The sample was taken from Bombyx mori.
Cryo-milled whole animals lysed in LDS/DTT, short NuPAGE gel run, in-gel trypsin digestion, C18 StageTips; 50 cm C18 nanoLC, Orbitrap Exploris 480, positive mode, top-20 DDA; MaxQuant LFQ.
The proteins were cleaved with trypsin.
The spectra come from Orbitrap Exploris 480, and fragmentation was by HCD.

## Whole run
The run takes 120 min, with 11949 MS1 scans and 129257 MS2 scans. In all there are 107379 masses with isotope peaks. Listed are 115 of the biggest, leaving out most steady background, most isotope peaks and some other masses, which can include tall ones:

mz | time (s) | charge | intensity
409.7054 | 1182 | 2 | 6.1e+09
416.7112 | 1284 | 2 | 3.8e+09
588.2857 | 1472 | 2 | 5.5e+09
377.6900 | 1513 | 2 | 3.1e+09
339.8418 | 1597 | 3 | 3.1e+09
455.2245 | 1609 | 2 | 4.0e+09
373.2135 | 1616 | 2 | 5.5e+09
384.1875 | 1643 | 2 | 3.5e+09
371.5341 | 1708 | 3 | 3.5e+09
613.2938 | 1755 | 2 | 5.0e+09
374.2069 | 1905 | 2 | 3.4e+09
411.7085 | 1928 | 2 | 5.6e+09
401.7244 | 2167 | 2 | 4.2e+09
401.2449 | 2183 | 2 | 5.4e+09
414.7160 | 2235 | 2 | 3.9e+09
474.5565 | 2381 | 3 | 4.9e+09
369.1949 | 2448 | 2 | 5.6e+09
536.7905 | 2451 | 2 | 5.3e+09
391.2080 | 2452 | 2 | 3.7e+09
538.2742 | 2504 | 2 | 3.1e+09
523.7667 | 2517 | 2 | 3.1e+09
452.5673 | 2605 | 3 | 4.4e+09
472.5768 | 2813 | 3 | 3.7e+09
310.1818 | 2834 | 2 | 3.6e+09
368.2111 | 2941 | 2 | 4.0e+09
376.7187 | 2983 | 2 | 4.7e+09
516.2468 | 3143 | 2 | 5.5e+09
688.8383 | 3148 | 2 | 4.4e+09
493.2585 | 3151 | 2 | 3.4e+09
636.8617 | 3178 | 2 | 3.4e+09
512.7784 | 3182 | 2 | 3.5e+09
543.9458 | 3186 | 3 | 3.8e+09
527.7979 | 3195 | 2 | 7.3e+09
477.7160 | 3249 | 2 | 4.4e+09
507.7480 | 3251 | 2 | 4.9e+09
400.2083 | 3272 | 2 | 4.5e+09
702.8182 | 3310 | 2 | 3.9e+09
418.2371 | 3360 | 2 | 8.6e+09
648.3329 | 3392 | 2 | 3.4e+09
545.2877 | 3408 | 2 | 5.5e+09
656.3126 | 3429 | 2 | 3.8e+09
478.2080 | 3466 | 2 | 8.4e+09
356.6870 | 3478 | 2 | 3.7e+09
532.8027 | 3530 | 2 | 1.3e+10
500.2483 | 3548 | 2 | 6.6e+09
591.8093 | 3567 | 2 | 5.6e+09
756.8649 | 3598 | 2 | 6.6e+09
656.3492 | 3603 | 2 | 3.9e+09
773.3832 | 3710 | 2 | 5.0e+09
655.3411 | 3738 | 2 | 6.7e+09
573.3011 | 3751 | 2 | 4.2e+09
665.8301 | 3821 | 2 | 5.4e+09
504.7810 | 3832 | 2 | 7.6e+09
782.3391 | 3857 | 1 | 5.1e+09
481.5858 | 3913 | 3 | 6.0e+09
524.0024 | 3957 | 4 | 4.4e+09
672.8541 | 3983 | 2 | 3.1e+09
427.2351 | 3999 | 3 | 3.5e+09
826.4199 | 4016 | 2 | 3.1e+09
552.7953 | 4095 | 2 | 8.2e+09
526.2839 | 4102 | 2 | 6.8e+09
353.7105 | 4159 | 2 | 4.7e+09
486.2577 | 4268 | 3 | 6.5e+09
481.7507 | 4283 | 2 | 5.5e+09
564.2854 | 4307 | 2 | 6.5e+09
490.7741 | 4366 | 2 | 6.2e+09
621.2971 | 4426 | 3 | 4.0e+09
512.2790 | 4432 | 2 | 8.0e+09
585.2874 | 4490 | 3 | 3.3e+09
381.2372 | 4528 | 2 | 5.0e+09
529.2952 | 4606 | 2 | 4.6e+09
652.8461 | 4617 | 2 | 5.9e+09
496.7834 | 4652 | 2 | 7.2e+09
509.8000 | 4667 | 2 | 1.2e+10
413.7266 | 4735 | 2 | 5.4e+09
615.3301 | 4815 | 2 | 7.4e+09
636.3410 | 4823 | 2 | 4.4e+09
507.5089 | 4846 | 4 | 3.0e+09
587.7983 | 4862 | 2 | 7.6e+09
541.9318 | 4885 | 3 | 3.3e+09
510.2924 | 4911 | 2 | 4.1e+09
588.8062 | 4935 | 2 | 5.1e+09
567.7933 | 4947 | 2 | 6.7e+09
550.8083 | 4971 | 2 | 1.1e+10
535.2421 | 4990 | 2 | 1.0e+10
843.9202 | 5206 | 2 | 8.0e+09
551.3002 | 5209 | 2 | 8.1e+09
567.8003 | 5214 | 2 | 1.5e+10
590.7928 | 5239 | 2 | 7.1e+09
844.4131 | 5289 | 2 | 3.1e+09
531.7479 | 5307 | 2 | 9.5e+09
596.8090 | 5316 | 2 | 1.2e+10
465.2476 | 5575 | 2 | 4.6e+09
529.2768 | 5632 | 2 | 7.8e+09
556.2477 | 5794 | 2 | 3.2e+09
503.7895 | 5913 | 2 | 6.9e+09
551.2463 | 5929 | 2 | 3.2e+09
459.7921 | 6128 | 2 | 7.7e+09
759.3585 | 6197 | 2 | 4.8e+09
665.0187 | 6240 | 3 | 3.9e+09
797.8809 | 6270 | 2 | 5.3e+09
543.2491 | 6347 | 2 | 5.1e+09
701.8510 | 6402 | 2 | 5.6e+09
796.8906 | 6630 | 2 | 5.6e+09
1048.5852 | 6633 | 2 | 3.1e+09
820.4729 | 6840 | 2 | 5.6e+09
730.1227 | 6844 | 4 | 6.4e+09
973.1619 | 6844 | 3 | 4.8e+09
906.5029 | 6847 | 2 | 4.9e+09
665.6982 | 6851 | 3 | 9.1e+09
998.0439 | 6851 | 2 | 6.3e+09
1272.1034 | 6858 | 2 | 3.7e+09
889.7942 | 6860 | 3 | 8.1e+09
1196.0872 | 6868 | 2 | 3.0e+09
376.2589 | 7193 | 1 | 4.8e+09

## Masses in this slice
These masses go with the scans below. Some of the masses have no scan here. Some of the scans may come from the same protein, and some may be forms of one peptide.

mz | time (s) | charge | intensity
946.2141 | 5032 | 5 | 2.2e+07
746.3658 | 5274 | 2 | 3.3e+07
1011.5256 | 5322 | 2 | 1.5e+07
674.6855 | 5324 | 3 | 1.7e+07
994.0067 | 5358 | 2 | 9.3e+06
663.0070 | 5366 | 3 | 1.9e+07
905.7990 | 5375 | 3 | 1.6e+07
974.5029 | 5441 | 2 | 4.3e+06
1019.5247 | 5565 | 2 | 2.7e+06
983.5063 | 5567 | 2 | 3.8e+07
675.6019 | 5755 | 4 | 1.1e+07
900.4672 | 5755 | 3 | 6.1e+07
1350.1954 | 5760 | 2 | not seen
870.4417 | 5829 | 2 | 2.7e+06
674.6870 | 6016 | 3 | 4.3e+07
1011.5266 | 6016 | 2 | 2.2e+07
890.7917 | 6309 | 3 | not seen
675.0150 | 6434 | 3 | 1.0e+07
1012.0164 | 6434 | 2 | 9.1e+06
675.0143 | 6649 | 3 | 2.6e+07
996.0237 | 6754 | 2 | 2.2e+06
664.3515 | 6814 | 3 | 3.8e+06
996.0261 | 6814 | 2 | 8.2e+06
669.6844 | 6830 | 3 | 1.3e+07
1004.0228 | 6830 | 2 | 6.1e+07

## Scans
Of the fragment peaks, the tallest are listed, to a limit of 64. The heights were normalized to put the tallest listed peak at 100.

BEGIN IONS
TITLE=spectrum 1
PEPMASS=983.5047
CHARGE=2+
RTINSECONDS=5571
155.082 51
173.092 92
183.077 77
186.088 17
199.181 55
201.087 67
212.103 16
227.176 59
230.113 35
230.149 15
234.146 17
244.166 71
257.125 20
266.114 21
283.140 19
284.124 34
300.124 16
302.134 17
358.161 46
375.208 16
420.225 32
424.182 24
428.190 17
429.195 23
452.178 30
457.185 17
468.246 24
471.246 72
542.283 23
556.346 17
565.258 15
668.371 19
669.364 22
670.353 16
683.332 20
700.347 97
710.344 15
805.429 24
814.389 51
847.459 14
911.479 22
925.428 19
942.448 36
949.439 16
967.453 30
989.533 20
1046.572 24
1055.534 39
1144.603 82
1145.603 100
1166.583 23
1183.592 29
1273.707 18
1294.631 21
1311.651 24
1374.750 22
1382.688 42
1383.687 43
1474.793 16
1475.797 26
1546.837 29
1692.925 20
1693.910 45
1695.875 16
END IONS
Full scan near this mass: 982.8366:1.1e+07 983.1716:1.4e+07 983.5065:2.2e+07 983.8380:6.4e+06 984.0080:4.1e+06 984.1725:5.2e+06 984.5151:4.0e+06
Rank 1: ILQ[Deamidated]DIAQQLQNPNNMPK - 98%
Source protein: Vitellogenin (VG, Q27309)
Peak assignments: y6 700.347; b4 471.246; y2 244.166; b2 227.176; a2 199.181; y7 814.389; internal-LQ[Deamidated]D 358.161; y12 iso1 1383.687; y12 1382.688; y9 1055.534; y8 942.448; y10 1183.592; y11 1311.651; b8 911.479; y11-NH3 1294.631; y8-NH3 925.428; internal-PNNM 457.185; y3 375.208

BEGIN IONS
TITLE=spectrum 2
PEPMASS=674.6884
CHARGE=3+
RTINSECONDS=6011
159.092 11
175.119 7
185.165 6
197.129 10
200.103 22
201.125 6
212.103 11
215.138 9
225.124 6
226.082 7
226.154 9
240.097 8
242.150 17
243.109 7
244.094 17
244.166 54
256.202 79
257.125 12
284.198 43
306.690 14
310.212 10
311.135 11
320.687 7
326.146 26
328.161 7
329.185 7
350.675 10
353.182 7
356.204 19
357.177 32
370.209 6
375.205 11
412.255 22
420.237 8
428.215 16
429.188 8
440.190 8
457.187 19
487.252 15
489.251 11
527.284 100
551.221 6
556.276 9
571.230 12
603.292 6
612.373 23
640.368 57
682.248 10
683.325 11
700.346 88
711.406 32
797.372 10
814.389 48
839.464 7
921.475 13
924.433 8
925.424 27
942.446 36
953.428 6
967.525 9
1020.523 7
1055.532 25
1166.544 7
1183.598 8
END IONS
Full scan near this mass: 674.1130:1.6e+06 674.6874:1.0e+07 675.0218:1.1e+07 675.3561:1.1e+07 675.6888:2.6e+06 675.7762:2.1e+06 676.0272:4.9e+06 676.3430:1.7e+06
Relative to scan 1, the neutral mass is about 56.05 Da heavier. Recurring here: scan 1's y2, y3, y6, y7, y8, y9 and y10. Shifted by that mass: scan 1's b4 to 527.284, b8 to 967.525.
Rank 1: [Carbamidomethyl]-ILQDIAQQLQNPNNMPK - 75%
Source protein: Vitellogenin (VG, Q27309), if the peptide is right
Peak assignments: b4 527.284; y6 700.346; a2 256.202; b5 640.368; y2 244.166; y7 814.389; b2 284.198; y8 942.446; internal-LQD 357.177; b6 711.406; y8-NH3 925.424; internal-NPN 326.146; y9 1055.532; a5 612.373; internal-AQ 200.103; b3 412.255; internal-PNNM 457.187; internal-LQ 242.150; internal-QD 244.094; internal-QDIA 428.215; internal-QQ 257.125; y6-NH3 683.325; internal-NP 212.103; y3 375.205; y4 489.251; y6²⁺ 350.675; b8 967.525; y2-H2O 226.154; internal-NPNN 440.190; y10 1183.598; internal-QN 243.109; b7 839.464; internal-AQQ 328.161; y5 603.292; internal-QQL 370.209

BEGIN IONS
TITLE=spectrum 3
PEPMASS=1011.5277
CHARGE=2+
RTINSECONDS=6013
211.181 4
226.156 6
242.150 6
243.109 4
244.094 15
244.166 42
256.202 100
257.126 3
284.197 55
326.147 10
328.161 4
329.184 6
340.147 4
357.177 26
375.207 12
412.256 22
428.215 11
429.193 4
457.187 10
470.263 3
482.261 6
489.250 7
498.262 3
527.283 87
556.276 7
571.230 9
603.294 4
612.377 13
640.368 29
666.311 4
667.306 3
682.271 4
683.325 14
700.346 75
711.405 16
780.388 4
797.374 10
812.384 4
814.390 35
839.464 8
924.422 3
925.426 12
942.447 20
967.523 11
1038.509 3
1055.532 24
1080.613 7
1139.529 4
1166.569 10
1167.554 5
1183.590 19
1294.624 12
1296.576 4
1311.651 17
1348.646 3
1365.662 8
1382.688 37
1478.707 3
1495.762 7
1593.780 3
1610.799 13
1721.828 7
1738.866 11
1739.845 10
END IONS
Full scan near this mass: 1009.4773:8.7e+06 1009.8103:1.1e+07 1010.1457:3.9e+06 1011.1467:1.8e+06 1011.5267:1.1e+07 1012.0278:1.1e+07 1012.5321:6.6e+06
Compared with scan 1, this peptide measures about 56.05 Da heavier. Shared peaks include that scan's y3, y6, y7, y8, y9, y10, y11 and y12. Moved by the same mass: scan 1's b4 to 527.283, b8 to 967.523.
Rank 1: [Carbamidomethyl]-ILQDIAQQLQNPNNMPK - 75%
Source protein: Vitellogenin (VG, Q27309), if the peptide is right
Peak assignments: a2 256.202; b4 527.283; y6 700.346; b2 284.197; y2 244.166; y12 1382.688; y7 814.390; b5 640.368; internal-LQD 357.177; y9 1055.532; b3 412.256; y8 942.447; y10 1183.590; y11 1311.651; b6 711.405; internal-QD 244.094; y6-NH3 683.325; a5 612.377; y14 1610.799; y8-NH3 925.426; y11-NH3 1294.624; y3 375.207; internal-QDIA 428.215; y15 1738.866; b8 967.523; internal-PNNM 457.187; y10-NH3 1166.569; internal-NPN 326.147; b7 839.464; y12-NH3 1365.662; y13 1495.762; b9 1080.613; y4 489.250; y15-NH3 1721.828; y2-H2O 226.156; internal-LQ 242.150; internal-QN 243.109; internal-AQQ 328.161; y5 603.294; y14-NH3 1593.780; internal-LQDI 470.263; y9-NH3 1038.509; internal-QQ 257.126

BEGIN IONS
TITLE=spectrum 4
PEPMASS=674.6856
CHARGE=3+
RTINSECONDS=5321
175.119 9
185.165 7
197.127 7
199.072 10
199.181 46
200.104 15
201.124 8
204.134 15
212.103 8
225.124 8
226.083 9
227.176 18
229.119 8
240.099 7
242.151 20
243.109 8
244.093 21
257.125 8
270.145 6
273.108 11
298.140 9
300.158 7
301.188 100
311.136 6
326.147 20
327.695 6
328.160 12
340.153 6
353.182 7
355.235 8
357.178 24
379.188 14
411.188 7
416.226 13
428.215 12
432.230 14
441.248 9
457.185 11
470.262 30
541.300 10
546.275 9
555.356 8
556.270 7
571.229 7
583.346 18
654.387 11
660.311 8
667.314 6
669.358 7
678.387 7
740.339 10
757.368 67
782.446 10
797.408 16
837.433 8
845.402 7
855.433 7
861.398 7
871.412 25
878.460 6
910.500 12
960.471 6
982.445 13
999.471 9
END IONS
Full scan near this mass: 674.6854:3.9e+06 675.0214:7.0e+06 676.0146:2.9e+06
Rank 1: no confident match

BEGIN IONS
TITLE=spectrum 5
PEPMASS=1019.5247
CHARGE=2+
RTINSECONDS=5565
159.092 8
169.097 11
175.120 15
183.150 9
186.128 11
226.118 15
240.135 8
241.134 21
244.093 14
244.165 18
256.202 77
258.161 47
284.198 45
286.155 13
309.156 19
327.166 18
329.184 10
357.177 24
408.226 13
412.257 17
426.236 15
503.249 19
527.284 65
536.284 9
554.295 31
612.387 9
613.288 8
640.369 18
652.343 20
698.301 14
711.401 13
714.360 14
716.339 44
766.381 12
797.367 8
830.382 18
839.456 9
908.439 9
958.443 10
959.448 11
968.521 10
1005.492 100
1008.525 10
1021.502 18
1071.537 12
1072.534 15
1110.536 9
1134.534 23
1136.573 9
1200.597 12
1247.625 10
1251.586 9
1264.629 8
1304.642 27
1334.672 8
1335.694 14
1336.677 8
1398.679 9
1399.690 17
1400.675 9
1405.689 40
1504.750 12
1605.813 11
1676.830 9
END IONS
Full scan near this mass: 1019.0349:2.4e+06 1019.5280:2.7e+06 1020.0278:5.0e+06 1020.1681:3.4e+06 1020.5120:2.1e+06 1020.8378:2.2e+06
Rank 1: [Carbamidomethyl]-ILQDIAQQLQNPNNM[Oxidation]PK - 75%
Source protein: Vitellogenin (VG, Q27309), if the peptide is right
Peak assignments: a2 256.202; b4 527.284; b2 284.198; y6 716.339; internal-LQD 357.177; y6-CH4SO 652.343; b5 640.369; y7 830.382; y2 244.165; b3 412.257; y9 iso1 1072.534; b6 711.401; y7-CH4SO 766.381; y9 1071.537; y8 iso1 959.448; y8 958.443; b7 839.456; y12 1398.679

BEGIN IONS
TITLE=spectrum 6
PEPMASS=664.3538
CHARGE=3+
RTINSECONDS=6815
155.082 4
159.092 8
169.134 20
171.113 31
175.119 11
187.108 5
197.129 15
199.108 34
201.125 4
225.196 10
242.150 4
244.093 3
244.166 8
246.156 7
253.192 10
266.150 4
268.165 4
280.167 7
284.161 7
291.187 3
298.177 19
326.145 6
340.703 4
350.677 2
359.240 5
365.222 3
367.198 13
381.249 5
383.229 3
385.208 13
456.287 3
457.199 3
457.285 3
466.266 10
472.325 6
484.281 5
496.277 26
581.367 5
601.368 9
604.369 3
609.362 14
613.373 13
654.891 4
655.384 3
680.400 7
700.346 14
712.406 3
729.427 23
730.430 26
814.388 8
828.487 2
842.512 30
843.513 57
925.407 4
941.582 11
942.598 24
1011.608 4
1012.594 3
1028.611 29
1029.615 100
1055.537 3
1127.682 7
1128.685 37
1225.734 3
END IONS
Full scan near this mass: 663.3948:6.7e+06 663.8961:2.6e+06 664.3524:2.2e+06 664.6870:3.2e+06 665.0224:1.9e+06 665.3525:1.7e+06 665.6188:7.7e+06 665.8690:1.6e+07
Rank 1: [Delta:H(2)C(2)]-ILQDIAQQLQNPNNMPK - 40%
Source protein: Vitellogenin (VG, Q27309), if the peptide is right
Peak assignments: b4 496.277; y6 700.346; b5 609.362; a2 225.196; b2 253.192; y7 814.388; y2 244.166; b6 680.400; b3 381.249; a5 581.367; y9 1055.537; y6²⁺ 350.677

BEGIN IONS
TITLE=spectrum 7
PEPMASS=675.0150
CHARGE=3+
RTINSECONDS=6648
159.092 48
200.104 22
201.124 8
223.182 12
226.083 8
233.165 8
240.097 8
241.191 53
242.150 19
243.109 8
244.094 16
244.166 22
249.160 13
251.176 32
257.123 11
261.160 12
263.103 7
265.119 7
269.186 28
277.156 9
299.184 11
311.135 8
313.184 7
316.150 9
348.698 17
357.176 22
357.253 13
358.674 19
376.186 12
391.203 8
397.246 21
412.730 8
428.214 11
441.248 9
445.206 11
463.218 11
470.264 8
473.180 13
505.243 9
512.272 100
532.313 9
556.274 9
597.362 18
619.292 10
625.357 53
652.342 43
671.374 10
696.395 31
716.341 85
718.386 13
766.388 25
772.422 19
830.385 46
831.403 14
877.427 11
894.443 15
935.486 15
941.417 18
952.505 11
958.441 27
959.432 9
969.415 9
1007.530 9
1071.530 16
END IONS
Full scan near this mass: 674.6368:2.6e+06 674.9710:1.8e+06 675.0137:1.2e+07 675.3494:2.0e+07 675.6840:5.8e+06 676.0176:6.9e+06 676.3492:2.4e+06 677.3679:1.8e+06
Rank 1: [Acetyl]-ILQDIAQQLQNPNNM[Oxidation]PK - 90%
Source protein: Vitellogenin (VG, Q27309)
Peak assignments: b4 512.272; y6 716.341; a2 241.191; b5 625.357; y7 830.385; y6-CH4SO 652.342; b2-H2O 251.176; b6 696.395; b2 269.186; y8 958.441; y7-CH4SO 766.388; internal-AQ 200.104; internal-LQD 357.176; y2 244.166; b3 397.246; y6²⁺ 358.674; internal-LQ 242.150; y8-NH3 941.417; a5 597.362; y9 1071.530; internal-QD 244.094; y8-CH4SO 894.443; b8-NH3 935.486; internal-PNNM[Oxidation] 473.180; internal-QQ 257.123; b8 952.505; internal-QDIA 428.214; y5 619.292; y4-CH4SO 441.248; y9-CH4SO 1007.530; y4 505.243; y3 391.203; internal-LQDI 470.264; internal-QN 243.109

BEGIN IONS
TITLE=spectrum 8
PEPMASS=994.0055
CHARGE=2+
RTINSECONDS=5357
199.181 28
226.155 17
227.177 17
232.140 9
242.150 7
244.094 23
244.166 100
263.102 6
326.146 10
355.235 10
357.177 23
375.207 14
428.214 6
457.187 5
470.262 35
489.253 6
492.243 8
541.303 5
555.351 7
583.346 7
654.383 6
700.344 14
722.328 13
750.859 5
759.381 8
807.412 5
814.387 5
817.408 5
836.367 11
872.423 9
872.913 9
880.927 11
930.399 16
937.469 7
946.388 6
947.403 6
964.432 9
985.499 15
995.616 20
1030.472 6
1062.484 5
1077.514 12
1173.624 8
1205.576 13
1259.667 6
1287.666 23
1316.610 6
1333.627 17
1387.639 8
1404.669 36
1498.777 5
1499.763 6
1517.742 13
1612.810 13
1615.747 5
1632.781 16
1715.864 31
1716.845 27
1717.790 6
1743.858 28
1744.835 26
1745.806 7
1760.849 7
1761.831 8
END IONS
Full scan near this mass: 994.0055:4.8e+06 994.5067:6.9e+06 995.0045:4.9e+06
Rank 1: unknown

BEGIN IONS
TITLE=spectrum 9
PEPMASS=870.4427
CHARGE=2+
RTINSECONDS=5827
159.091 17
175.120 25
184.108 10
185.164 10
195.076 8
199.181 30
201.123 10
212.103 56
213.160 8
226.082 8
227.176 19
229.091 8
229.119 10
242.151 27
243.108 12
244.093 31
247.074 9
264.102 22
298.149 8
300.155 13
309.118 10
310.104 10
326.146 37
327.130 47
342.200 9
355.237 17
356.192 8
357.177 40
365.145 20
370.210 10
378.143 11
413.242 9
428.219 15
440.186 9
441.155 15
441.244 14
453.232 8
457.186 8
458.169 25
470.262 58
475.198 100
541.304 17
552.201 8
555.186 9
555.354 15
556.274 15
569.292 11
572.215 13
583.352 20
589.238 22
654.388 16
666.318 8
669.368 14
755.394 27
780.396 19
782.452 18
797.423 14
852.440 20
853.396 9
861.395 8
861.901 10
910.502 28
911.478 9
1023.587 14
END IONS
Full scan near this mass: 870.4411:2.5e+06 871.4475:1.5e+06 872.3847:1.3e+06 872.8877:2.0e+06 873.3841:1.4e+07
Rank 1: ILQDIAQQLQNPNNM - 99%
Source protein: Vitellogenin (VG, Q27309)
Peak assignments: y4 475.198; b4 470.262; internal-LQD 357.177; internal-NPN 326.146; a2 199.181; b8 910.502; y4-NH3 458.169; y5 589.238; y2 264.102; b5 583.352; b2 227.176; b7 782.452; b3 355.237; b6 654.388; internal-QDIA 428.219; a5 555.354; b9 1023.587; internal-IAQQ 441.244; y5-NH3 572.215; internal-DIA 300.155; y3 378.143; internal-QQL 370.210; y2-NH3 247.074; b4-NH3 453.232; internal-LQN 356.192; y4-H2O 457.186

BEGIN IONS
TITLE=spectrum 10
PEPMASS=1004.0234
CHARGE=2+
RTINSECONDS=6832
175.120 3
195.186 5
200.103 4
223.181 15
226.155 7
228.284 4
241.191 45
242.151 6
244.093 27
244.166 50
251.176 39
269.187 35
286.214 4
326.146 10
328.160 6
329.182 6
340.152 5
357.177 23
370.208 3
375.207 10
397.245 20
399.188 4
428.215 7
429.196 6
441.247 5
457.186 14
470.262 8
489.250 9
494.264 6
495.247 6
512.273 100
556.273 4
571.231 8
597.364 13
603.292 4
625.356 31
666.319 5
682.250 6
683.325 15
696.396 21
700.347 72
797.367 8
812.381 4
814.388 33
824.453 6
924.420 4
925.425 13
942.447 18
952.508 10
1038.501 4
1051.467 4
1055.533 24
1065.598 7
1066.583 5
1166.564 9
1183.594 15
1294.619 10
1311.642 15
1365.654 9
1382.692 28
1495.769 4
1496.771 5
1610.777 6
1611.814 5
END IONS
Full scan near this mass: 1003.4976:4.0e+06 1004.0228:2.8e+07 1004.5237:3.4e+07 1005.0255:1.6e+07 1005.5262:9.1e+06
Compared with scan 7, this peptide measures about 15.99 Da lighter. The peaks in common include that scan's b2, b3, b4, b5, b6, b8 and y2. Moved by the same mass: that scan's y3 to 375.207, y4 to 489.250, y5 to 603.292, y6 to 700.347, y7 to 814.388.
Rank 1: [Acetyl]-ILQDIAQQLQNPNNMPK - 85%
Source protein: Vitellogenin (VG, Q27309)
Peak assignments: b4 512.273; y6 700.347; y2 244.166; a2 241.191; b2-H2O 251.176; b2 269.187; y7 814.388; b5 625.356; y12 1382.692; internal-QD 244.093; y9 1055.533; internal-LQD 357.177; b6 696.396; b3 397.245; y8 942.447; y6-NH3 683.325; y10 1183.594; y11 1311.642; internal-PNNM 457.186; a5 597.364; y8-NH3 925.425; y3 375.207; b8 952.508; internal-NPN 326.146; y11-NH3 1294.619; y4 489.250; y10-NH3 1166.564; y12-NH3 1365.654; internal-LQDI 470.262; y7-NH3 797.367; b9 1065.598; internal-QDIA 428.215; y2-H2O 226.155; b7 824.453; internal-LQ 242.151; internal-AQQ 328.160; b4-H2O 494.264; b4-NH3 495.247; internal-IAQQ 441.247; y13 iso1 1496.771; y13 1495.769; y5 603.292; y9-NH3 1038.501; internal-AQ 200.103; internal-QQL 370.208

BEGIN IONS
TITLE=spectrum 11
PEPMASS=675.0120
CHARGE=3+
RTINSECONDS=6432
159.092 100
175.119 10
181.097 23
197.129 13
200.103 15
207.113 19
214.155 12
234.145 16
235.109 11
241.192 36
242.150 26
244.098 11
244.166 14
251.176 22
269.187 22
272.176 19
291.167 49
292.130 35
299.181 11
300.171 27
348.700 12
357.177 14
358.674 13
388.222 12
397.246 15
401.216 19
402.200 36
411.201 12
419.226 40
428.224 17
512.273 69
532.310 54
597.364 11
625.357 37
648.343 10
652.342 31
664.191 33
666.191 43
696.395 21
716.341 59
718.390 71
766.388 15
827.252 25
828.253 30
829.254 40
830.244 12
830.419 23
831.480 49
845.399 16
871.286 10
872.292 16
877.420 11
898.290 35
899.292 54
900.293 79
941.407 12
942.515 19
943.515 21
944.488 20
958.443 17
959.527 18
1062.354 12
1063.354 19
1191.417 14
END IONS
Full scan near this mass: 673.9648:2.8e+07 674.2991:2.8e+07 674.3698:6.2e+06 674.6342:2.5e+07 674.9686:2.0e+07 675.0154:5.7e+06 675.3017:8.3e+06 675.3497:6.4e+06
The same precursor as scan 7, but 4 min earlier. Recurring here: that scan's b3, b4, b5, b6, y2, y6, y6²⁺ and y8.
Rank 1: [Acetyl]-ILQDIAQQLQNPNNM[Oxidation]PK - 85%
Source protein: Vitellogenin (VG, Q27309)
Peak assignments: b4 512.273; y6 716.341; b5 625.357; a2 241.192; y6-CH4SO 652.342; b2 269.187; b2-H2O 251.176; b6 696.395; y8 958.443; y7-CH4SO 766.388; b3 397.246; y2 244.166; internal-LQD 357.177; y6²⁺ 358.674; a5 597.364

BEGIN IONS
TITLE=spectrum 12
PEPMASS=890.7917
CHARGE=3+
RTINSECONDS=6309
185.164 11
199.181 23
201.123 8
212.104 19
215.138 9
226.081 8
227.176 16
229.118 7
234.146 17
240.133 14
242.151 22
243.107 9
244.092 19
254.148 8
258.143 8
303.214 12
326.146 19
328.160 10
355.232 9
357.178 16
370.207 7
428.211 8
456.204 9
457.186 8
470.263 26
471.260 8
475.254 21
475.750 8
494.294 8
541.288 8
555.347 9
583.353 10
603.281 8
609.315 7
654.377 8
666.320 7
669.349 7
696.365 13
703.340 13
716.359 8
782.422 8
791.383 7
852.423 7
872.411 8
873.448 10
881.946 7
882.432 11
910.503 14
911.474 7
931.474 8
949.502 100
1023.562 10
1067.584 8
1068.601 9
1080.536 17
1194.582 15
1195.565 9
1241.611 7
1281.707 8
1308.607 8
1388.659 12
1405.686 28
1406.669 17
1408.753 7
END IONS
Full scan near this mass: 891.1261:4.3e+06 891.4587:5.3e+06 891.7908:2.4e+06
Against scan 9, the neutral mass is about 930.48 Da heavier. Shared peaks include that scan's b2, b3, b4, b5, b6 and b8. Moved by the same mass: scan 9's y2 to 1194.582 (y10 here), y3 to 1308.607 (y11 here), y4 to 1405.686 (y12 here).
Rank 1: ILQDIAQQLQNPNNMPK[Formyl]SDFLSK - 90%
Source protein: Vitellogenin (VG, Q27309)
Peak assignments: y8 949.502; y12 1405.686; b4 470.263; a2 199.181; internal-LQ 242.151; y8²⁺ 475.254; internal-NPN 326.146; internal-NP 212.104; internal-QD 244.092; y2 234.146; y9 1080.536; internal-LQD 357.178; b2 227.176; y10 1194.582; b8 910.503; y6 696.365; y12²⁺ 703.340; y12-NH3 1388.659; b5 583.353; internal-AQQ 328.160; b3 355.232; y8-H2O 931.474; y11 1308.607; internal-LS 201.123; internal-PNNM 457.186; b6 654.377; internal-PK[Formyl]SDF 603.281; internal-PK[Formyl] 254.148; internal-PK[Formyl]SDFL 716.359; y15-NH3²⁺ 872.411; y4 494.294; internal-DI 229.118; internal-QQL 370.207; y5 609.315

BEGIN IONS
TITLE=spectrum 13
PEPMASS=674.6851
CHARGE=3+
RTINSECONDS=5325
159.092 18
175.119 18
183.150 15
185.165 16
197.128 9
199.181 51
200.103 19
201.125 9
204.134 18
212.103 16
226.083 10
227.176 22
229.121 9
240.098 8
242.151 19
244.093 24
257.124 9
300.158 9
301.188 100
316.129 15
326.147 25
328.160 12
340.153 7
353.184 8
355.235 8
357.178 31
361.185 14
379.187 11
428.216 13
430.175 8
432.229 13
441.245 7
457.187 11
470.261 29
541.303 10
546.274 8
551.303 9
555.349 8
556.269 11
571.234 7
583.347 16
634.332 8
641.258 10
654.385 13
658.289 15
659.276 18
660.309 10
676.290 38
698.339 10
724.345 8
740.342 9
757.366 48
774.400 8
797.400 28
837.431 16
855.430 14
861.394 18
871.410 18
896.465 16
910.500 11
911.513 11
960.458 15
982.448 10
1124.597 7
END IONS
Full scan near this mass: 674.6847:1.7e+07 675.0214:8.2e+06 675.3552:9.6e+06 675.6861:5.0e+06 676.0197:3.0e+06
Rank 1: not identified

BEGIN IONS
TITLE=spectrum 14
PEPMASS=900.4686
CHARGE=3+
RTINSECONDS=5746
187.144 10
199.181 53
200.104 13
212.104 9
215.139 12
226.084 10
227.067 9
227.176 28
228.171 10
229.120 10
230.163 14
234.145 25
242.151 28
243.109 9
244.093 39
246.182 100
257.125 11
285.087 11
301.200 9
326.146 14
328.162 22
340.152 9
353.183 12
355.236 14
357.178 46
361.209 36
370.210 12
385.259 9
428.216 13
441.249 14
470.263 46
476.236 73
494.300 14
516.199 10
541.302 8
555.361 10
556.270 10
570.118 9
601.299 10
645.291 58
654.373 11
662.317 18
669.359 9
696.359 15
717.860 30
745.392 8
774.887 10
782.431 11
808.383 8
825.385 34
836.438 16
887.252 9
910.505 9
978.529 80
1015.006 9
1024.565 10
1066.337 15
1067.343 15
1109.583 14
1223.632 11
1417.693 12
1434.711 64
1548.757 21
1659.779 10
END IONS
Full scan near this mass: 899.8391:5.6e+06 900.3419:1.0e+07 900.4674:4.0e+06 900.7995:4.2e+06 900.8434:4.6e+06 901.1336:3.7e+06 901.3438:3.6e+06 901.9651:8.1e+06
Compared with scan 12, the neutral mass is about 29.03 Da heavier. Recurring here: that scan's b2, b3, b4, b8, y2, y4 and y6. Moved by the same mass, divided by the ion's charge: scan 12's y8 to 978.529, y12 to 1434.711, y12²⁺ to 717.860.
Rank 1: ILQDIAQQLQNPNNMPK[Carbamidomethyl]SDFLSK - 75%
Source protein: Vitellogenin (VG, Q27309), if the peptide is right
Peak assignments: y8 978.529; y12 1434.711; a2 199.181; internal-LQD 357.178; b4 470.263; y12²⁺ 717.860; b2 227.176; y2 234.145; internal-AQQ 328.162; y13 1548.757; y6 696.359; internal-NPN 326.146; b3 355.236; internal-IAQQ 441.249; y4 494.300; internal-QDIA 428.216; y12-NH3 1417.693; internal-QQL 370.210; y13²⁺ 774.887; y14-NH3 1659.779; y17-NH3²⁺ 1015.006; b8 910.505; internal-PK[Carbamidomethyl]SDFL 745.392

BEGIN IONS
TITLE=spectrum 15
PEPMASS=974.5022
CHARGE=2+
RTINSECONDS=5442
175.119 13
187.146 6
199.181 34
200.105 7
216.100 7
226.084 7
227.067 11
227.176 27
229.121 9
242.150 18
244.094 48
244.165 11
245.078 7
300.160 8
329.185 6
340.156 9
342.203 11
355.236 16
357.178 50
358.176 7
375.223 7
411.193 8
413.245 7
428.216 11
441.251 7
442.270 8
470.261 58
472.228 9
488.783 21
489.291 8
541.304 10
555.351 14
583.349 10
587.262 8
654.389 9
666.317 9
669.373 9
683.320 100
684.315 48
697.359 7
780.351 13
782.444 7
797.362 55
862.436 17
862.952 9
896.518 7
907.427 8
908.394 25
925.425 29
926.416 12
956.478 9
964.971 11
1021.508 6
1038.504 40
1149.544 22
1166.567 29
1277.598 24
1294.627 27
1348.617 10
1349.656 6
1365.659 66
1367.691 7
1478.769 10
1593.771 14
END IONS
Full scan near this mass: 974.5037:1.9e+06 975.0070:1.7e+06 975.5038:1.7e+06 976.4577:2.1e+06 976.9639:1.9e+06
Rank 1: ILQDIAQQLQNPNN[Ammonia-loss]MPK - 50% or ILQDIAQQLQNPN[Ammonia-loss]NMPK - 10%
Source protein: Vitellogenin (VG, Q27309), if the peptide is right
Peak assignments under the best match: y6 683.320; y12 1365.659; b4 470.261; y7 797.362; internal-LQD 357.178; internal-QD 244.094; y9 1038.504; a2 199.181; y8 925.425; y10 1166.567; y11 1294.627; b2 227.176; y8-NH3 908.394; y11-NH3 1277.598; y10-NH3 1149.544; internal-LQ 242.150; b3 355.236; y14 1593.771; a5 555.351; internal-QDIA 428.216; y2 244.165; b5 583.349; y12-NH3 1348.617; y13 1478.769; y4 472.228; b6 654.389; internal-DI 229.121; a4 442.270; internal-AQ 200.105; b7 782.444; y3-NH3 358.176; internal-IAQQ 441.251; internal-QD-CO 216.100

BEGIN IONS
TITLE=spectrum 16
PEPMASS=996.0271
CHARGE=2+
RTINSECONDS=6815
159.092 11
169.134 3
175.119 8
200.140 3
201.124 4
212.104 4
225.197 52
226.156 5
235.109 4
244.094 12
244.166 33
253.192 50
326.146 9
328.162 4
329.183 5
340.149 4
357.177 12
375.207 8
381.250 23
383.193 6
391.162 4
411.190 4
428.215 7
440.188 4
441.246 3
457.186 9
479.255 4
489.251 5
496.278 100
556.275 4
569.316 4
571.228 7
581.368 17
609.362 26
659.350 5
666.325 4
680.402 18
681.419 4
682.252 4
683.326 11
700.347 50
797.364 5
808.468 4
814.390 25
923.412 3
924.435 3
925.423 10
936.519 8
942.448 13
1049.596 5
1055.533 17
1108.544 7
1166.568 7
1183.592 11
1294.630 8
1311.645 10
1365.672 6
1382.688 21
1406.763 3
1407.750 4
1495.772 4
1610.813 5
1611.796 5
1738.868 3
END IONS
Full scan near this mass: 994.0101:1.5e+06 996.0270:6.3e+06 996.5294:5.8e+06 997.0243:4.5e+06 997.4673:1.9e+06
Against scan 10, this peptide measures about 15.99 Da lighter. Recurring here: scan 10's y6, y7, y8, y9, y10, y11, y12 and y13. Moved by the same mass: scan 10's b2 to 253.192, b3 to 381.250, b4 to 496.278, b5 to 609.362, b6 to 680.402.
Rank 1: [Delta:H(2)C(2)]-ILQDIAQQLQNPNNMPK - 90%
Source protein: Vitellogenin (VG, Q27309)
Peak assignments: b4 496.278; a2 225.197; b2 253.192; y6 700.347; y2 244.166; b5 609.362; y7 814.390; b3 381.250; y12 1382.688; b6 680.402; a5 581.368; y9 1055.533; y8 942.448; internal-LQD 357.177; internal-QD 244.094; y6-NH3 683.326; y10 1183.592; y11 1311.645; y8-NH3 925.423; internal-NPN 326.146; internal-PNNM 457.186; y11-NH3 1294.630; b8 936.519; y3 375.207; y10-NH3 1166.568; internal-QDIA 428.215; y12-NH3 1365.672; y14 1610.813; y4 489.251; y7-NH3 797.364; y2-H2O 226.156; b9 1049.596; y13 1495.772; b4-NH3 479.255; internal-NPNN 440.188; internal-AQQ 328.162; internal-NP 212.104; y15 1738.868; internal-IAQQ 441.246

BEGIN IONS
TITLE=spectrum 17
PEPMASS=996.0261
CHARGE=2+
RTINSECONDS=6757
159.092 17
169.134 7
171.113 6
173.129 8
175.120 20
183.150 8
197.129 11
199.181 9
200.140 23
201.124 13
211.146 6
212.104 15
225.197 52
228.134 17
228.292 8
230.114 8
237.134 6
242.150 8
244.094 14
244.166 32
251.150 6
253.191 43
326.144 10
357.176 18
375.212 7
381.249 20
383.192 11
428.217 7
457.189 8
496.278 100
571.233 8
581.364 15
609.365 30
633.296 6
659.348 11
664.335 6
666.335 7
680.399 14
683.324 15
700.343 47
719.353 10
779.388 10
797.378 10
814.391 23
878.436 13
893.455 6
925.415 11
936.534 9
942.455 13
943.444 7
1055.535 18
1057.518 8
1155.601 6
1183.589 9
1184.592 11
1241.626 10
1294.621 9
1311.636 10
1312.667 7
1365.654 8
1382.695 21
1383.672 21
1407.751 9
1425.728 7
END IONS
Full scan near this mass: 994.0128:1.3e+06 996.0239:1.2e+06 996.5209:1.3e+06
Same precursor as scan 16. The peaks in common include that scan's y3, y6, y7, y8, y9, y10, y11 and y12.
Rank 1: [Delta:H(2)C(2)]-ILQDIAQQLQNPNNMPK - 90%
Source protein: Vitellogenin (VG, Q27309)
Peak assignments: b4 496.278; a2 225.197; y6 700.343; b2 253.191; y2 244.166; b5 609.365; y7 814.391; y12 1382.695; b3 381.249; internal-LQD 357.176; y9 1055.535; a5 581.364; internal-NP 212.104; y6-NH3 683.324; b6 680.399; internal-QD 244.094; y8 942.455; y8-NH3 925.415; y10 iso1 1184.592; y11 1311.636; y14-NH3²⁺ 797.378; internal-NPN 326.144; y11-NH3 1294.621; y10 1183.589; internal-LQ 242.150; y12-NH3 1365.654; internal-PNNM 457.189; y3 375.212; internal-QDIA 428.217

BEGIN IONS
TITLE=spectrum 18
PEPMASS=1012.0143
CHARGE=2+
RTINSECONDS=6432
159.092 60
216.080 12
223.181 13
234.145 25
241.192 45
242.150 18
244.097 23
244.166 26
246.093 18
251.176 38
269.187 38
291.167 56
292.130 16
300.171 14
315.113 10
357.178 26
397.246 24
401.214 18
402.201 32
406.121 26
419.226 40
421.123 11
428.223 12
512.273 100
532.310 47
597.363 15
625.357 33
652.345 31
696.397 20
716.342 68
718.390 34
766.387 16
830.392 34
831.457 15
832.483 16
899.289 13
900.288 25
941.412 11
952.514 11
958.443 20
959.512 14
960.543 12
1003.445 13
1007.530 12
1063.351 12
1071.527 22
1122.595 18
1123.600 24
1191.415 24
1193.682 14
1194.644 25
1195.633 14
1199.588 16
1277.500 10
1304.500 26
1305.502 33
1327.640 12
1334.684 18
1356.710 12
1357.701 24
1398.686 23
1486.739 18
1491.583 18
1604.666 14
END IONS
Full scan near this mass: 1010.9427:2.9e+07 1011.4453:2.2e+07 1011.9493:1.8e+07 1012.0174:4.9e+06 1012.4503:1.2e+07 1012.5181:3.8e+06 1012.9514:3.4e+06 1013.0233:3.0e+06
The same neutral mass as scan 11, in a different charge state and at about the same time. Shared peaks include scan 11's b2, b3, b4, b5, b6, y2, y6 and y8.
Rank 1: [Acetyl]-ILQDIAQQLQNPNNM[Oxidation]PK - 85%
Source protein: Vitellogenin (VG, Q27309)
Peak assignments: b4 512.273; y6 716.342; a2 241.192; b2-H2O 251.176; b2 269.187; y7 830.392; b5 625.357; y6-CH4SO 652.345; y2 244.166; internal-LQD 357.178; b3 397.246; y12 1398.686; y9 1071.527; y8 958.443; b6 696.397; y12-CH4SO 1334.684; y10 1199.588; y7-CH4SO 766.387; a5 597.363; y11 1327.640; y9-CH4SO 1007.530; b8 952.514; y8-NH3 941.412

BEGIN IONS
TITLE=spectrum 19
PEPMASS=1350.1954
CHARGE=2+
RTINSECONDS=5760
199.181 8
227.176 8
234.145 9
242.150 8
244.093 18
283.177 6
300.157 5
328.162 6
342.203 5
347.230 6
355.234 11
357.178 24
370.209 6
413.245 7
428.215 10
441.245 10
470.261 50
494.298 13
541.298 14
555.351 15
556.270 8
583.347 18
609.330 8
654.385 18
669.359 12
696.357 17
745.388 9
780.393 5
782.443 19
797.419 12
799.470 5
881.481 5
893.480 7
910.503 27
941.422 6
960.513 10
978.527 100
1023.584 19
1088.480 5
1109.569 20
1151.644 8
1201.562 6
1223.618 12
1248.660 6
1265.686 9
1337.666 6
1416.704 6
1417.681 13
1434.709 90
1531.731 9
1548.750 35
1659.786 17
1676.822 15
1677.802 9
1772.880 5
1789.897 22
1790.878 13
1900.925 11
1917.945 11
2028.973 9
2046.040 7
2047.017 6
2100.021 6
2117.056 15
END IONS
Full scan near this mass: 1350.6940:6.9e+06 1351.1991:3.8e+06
Relative to scan 12, this peptide measures about 29.02 Da heavier. Shared peaks include that scan's b4, b5, b6, b8, y2, y4, y5 and y6. Moved by the same mass: that scan's y8 to 978.527, y9 to 1109.569, y10 to 1223.618, y12 to 1434.709.
Rank 1: ILQDIAQQLQNPNNMPK[Carbamidomethyl]SDFLSK - 90%
Source protein: Vitellogenin (VG, Q27309)
Peak assignments: y8 978.527; y12 1434.709; b4 470.261; y13 1548.750; b8 910.503; internal-LQD 357.178; y15 1789.897; y9 1109.569; b9 1023.584; b7 782.443; internal-QD 244.093; b6 654.385; b5 583.347; y14-NH3 1659.786; y6 696.357; y18 2117.056; a5 555.351; y14 1676.822; y4 494.298; y12-NH3 1417.681; y10 1223.618; y16-NH3 1900.925; y16 1917.945; b3 355.234; internal-QDIA 428.215; internal-IAQQ 441.245; y8-H2O 960.513; b11 1265.686; y13-NH3 1531.731; y2 234.145; internal-PK[Carbamidomethyl]SDFL 745.388; y17-NH3 2028.973; b10 1151.644; a2 199.181; b2 227.176; internal-LQ 242.150; y5 609.330; b8-NH3 893.480; internal-QQL 370.209; y11 1337.666; b11-NH3 1248.660; y12-H2O 1416.704; y3 347.230; internal-AQQ 328.162; internal-PK[Carbamidomethyl] 283.177; y18-NH3 2100.021; y7 881.481; internal-DIA 300.157; y15-NH3 1772.880

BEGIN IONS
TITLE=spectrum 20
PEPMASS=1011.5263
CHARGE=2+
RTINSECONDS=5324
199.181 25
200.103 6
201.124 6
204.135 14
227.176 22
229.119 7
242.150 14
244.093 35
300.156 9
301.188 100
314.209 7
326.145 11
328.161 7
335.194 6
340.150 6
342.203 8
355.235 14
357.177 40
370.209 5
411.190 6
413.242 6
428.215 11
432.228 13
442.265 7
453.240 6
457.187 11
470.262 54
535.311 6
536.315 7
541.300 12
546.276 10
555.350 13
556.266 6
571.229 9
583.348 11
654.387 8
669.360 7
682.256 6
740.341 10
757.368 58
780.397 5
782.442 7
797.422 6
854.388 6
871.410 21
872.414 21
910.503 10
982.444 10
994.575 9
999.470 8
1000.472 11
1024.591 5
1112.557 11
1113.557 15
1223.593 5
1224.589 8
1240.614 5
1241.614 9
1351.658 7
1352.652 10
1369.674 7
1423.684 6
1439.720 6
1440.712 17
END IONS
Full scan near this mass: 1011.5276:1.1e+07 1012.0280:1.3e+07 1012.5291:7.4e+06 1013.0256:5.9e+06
Rank 1: none found

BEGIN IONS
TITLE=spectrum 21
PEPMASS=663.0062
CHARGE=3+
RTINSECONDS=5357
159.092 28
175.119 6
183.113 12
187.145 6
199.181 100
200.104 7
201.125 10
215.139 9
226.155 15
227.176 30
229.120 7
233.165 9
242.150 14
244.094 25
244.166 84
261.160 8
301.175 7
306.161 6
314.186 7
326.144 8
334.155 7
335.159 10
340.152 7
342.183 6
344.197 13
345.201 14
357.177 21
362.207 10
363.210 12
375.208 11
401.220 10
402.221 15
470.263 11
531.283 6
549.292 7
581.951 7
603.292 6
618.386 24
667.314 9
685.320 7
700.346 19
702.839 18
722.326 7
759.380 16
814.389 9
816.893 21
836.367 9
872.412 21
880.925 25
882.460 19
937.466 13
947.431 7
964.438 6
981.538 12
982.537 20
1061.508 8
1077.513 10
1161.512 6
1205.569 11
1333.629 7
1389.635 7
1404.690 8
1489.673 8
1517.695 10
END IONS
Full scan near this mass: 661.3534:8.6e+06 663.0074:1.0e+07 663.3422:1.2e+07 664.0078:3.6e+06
Rank 1: unknown

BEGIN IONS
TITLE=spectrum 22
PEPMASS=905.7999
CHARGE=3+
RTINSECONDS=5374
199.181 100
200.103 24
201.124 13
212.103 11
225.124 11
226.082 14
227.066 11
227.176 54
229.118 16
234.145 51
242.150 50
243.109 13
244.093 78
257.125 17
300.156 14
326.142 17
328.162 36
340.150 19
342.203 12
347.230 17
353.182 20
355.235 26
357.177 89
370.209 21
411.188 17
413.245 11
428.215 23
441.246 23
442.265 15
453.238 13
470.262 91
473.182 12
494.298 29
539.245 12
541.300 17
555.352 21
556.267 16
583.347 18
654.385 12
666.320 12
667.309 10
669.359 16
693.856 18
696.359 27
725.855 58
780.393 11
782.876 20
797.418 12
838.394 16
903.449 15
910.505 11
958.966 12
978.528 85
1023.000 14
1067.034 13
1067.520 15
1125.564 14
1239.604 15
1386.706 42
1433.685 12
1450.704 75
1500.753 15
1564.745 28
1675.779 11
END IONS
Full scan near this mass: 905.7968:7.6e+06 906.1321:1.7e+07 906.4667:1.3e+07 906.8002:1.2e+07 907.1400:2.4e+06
Relative to scan 19, the neutral mass is about 16.00 Da heavier. Shared peaks include scan 19's b5, b6, b8, y2, y3, y4, y6 and y8. Shifted by that mass: that scan's y9 to 1125.564, y10 to 1239.604, y12 to 1450.704, y13 to 1564.745.
Rank 1: ILQDIAQQLQNPNNM[Oxidation]PK[Carbamidomethyl]SDFLSK - 75%
Source protein: Vitellogenin (VG, Q27309), if the peptide is right
Peak assignments: a2 199.181; b4 470.262; internal-LQD 357.177; y8 978.528; internal-QD 244.093; y12 1450.704; y12²⁺ 725.855; b2 227.176; y2 234.145; internal-LQ 242.150; y12-CH4SO 1386.706; internal-AQQ 328.162; y4 494.298; y13 1564.745; y6 696.359; b3 355.235; internal-AQ 200.103; internal-IAQQ 441.246; internal-QDIA 428.215; internal-QQL 370.209; a5 555.352; y13²⁺ 782.876; y12-CH4SO²⁺ 693.856; b5 583.347; internal-QQ 257.125; y3 347.230; internal-DI 229.118; y14-NH3²⁺ 838.394; a4 442.265; y13-CH4SO 1500.753; y10 1239.604; y15²⁺ 903.449; y17-NH3²⁺ 1023.000; y9 1125.564; internal-DIA 300.156; y18²⁺ 1067.034; internal-QN 243.109; b4-NH3 453.238; internal-LS 201.124; b6 654.385; y16-NH3²⁺ 958.966; internal-PNNM[Oxidation] 473.182; y12-NH3 1433.685; y14-NH3 1675.779; b8 910.505; internal-NP 212.103

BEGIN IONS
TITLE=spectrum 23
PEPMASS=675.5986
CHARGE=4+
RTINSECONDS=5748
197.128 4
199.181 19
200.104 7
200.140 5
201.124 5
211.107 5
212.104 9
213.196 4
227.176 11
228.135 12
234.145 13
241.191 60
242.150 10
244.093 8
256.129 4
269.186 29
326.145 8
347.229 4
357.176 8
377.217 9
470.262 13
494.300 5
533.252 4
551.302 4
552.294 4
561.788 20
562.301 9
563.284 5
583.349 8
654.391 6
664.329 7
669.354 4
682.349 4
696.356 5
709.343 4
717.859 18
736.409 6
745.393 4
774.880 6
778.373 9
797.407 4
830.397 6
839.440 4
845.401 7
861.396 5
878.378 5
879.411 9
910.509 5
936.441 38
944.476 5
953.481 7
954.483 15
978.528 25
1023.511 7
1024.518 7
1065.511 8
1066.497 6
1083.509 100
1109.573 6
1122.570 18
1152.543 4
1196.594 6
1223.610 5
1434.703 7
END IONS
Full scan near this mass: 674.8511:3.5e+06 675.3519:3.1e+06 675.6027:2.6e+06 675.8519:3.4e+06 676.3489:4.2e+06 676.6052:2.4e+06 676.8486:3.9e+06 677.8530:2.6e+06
The same neutral mass as scan 19, in a different charge state and at about the same time. The peaks in common include that scan's y2, y3, y4, y6, y8, y9, y10 and y12.
Rank 1: ILQDIAQQLQNPNNMPK[Carbamidomethyl]SDFLSK - 70%
Source protein: Vitellogenin (VG, Q27309), if the peptide is right
Peak assignments: y8 978.528; a2 199.181; y12²⁺ 717.859; b4 470.262; y2 234.145; b2 227.176; internal-LQD 357.176; internal-NPN 326.145; b5 583.349; y12 1434.703; y17²⁺ 1023.511; y14-NH3²⁺ 830.397; y13²⁺ 774.880; b6 654.391; y9 1109.573; y6 696.356; b8 910.509; y4 494.300; y10 1223.610; internal-PK[Carbamidomethyl]SDFL 745.393; y12-NH3²⁺ 709.343; y3 347.229

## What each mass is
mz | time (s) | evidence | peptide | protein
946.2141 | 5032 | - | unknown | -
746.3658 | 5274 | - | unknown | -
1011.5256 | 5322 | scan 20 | unknown | -
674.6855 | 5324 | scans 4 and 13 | unknown | -
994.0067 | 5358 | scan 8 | unknown | -
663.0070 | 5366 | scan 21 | unknown | -
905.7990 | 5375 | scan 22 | ILQDIAQQLQNPNNM[Oxidation]PK[Carbamidomethyl]SDFLSK (uncertain) | VG, if the peptide is right
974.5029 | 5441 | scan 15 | ILQDIAQQLQNPNN[Ammonia-loss]MPK (only a guess) | VG, if the peptide is right
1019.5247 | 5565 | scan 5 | [Carbamidomethyl]-ILQDIAQQLQNPNNM[Oxidation]PK (uncertain) | VG, if the peptide is right
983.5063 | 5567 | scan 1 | ILQ[Deamidated]DIAQQLQNPNNMPK | VG
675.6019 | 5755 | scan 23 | ILQDIAQQLQNPNNMPK[Carbamidomethyl]SDFLSK (uncertain) | VG, if the peptide is right
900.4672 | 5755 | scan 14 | ILQDIAQQLQNPNNMPK[Carbamidomethyl]SDFLSK (uncertain) | VG, if the peptide is right
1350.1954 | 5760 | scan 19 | ILQDIAQQLQNPNNMPK[Carbamidomethyl]SDFLSK | VG
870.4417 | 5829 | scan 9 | ILQDIAQQLQNPNNM | VG
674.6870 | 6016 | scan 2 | [Carbamidomethyl]-ILQDIAQQLQNPNNMPK (uncertain) | VG, if the peptide is right
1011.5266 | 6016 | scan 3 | [Carbamidomethyl]-ILQDIAQQLQNPNNMPK (uncertain) | VG, if the peptide is right
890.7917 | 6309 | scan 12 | ILQDIAQQLQNPNNMPK[Formyl]SDFLSK | VG
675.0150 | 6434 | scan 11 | [Acetyl]-ILQDIAQQLQNPNNM[Oxidation]PK | VG
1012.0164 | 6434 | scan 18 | [Acetyl]-ILQDIAQQLQNPNNM[Oxidation]PK | VG
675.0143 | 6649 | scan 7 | [Acetyl]-ILQDIAQQLQNPNNM[Oxidation]PK | VG
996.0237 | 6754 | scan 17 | [Delta:H(2)C(2)]-ILQDIAQQLQNPNNMPK | VG
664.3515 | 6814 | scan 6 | [Delta:H(2)C(2)]-ILQDIAQQLQNPNNMPK (only a guess) | VG, if the peptide is right
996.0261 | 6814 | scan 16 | [Delta:H(2)C(2)]-ILQDIAQQLQNPNNMPK | VG
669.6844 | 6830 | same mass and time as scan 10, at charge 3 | [Acetyl]-ILQDIAQQLQNPNNMPK | VG
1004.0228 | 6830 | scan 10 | [Acetyl]-ILQDIAQQLQNPNNMPK | VG

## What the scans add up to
- Scans 1, 7, 9, 10, 11, 12, 16, 17, 18 and 19: 3 peptides of Vitellogenin (VG, Q27309). These scans cover residues 438-460 of its 1782 residues. Scans 2, 3, 5, 6, 14, 15, 22 and 23 may belong here too.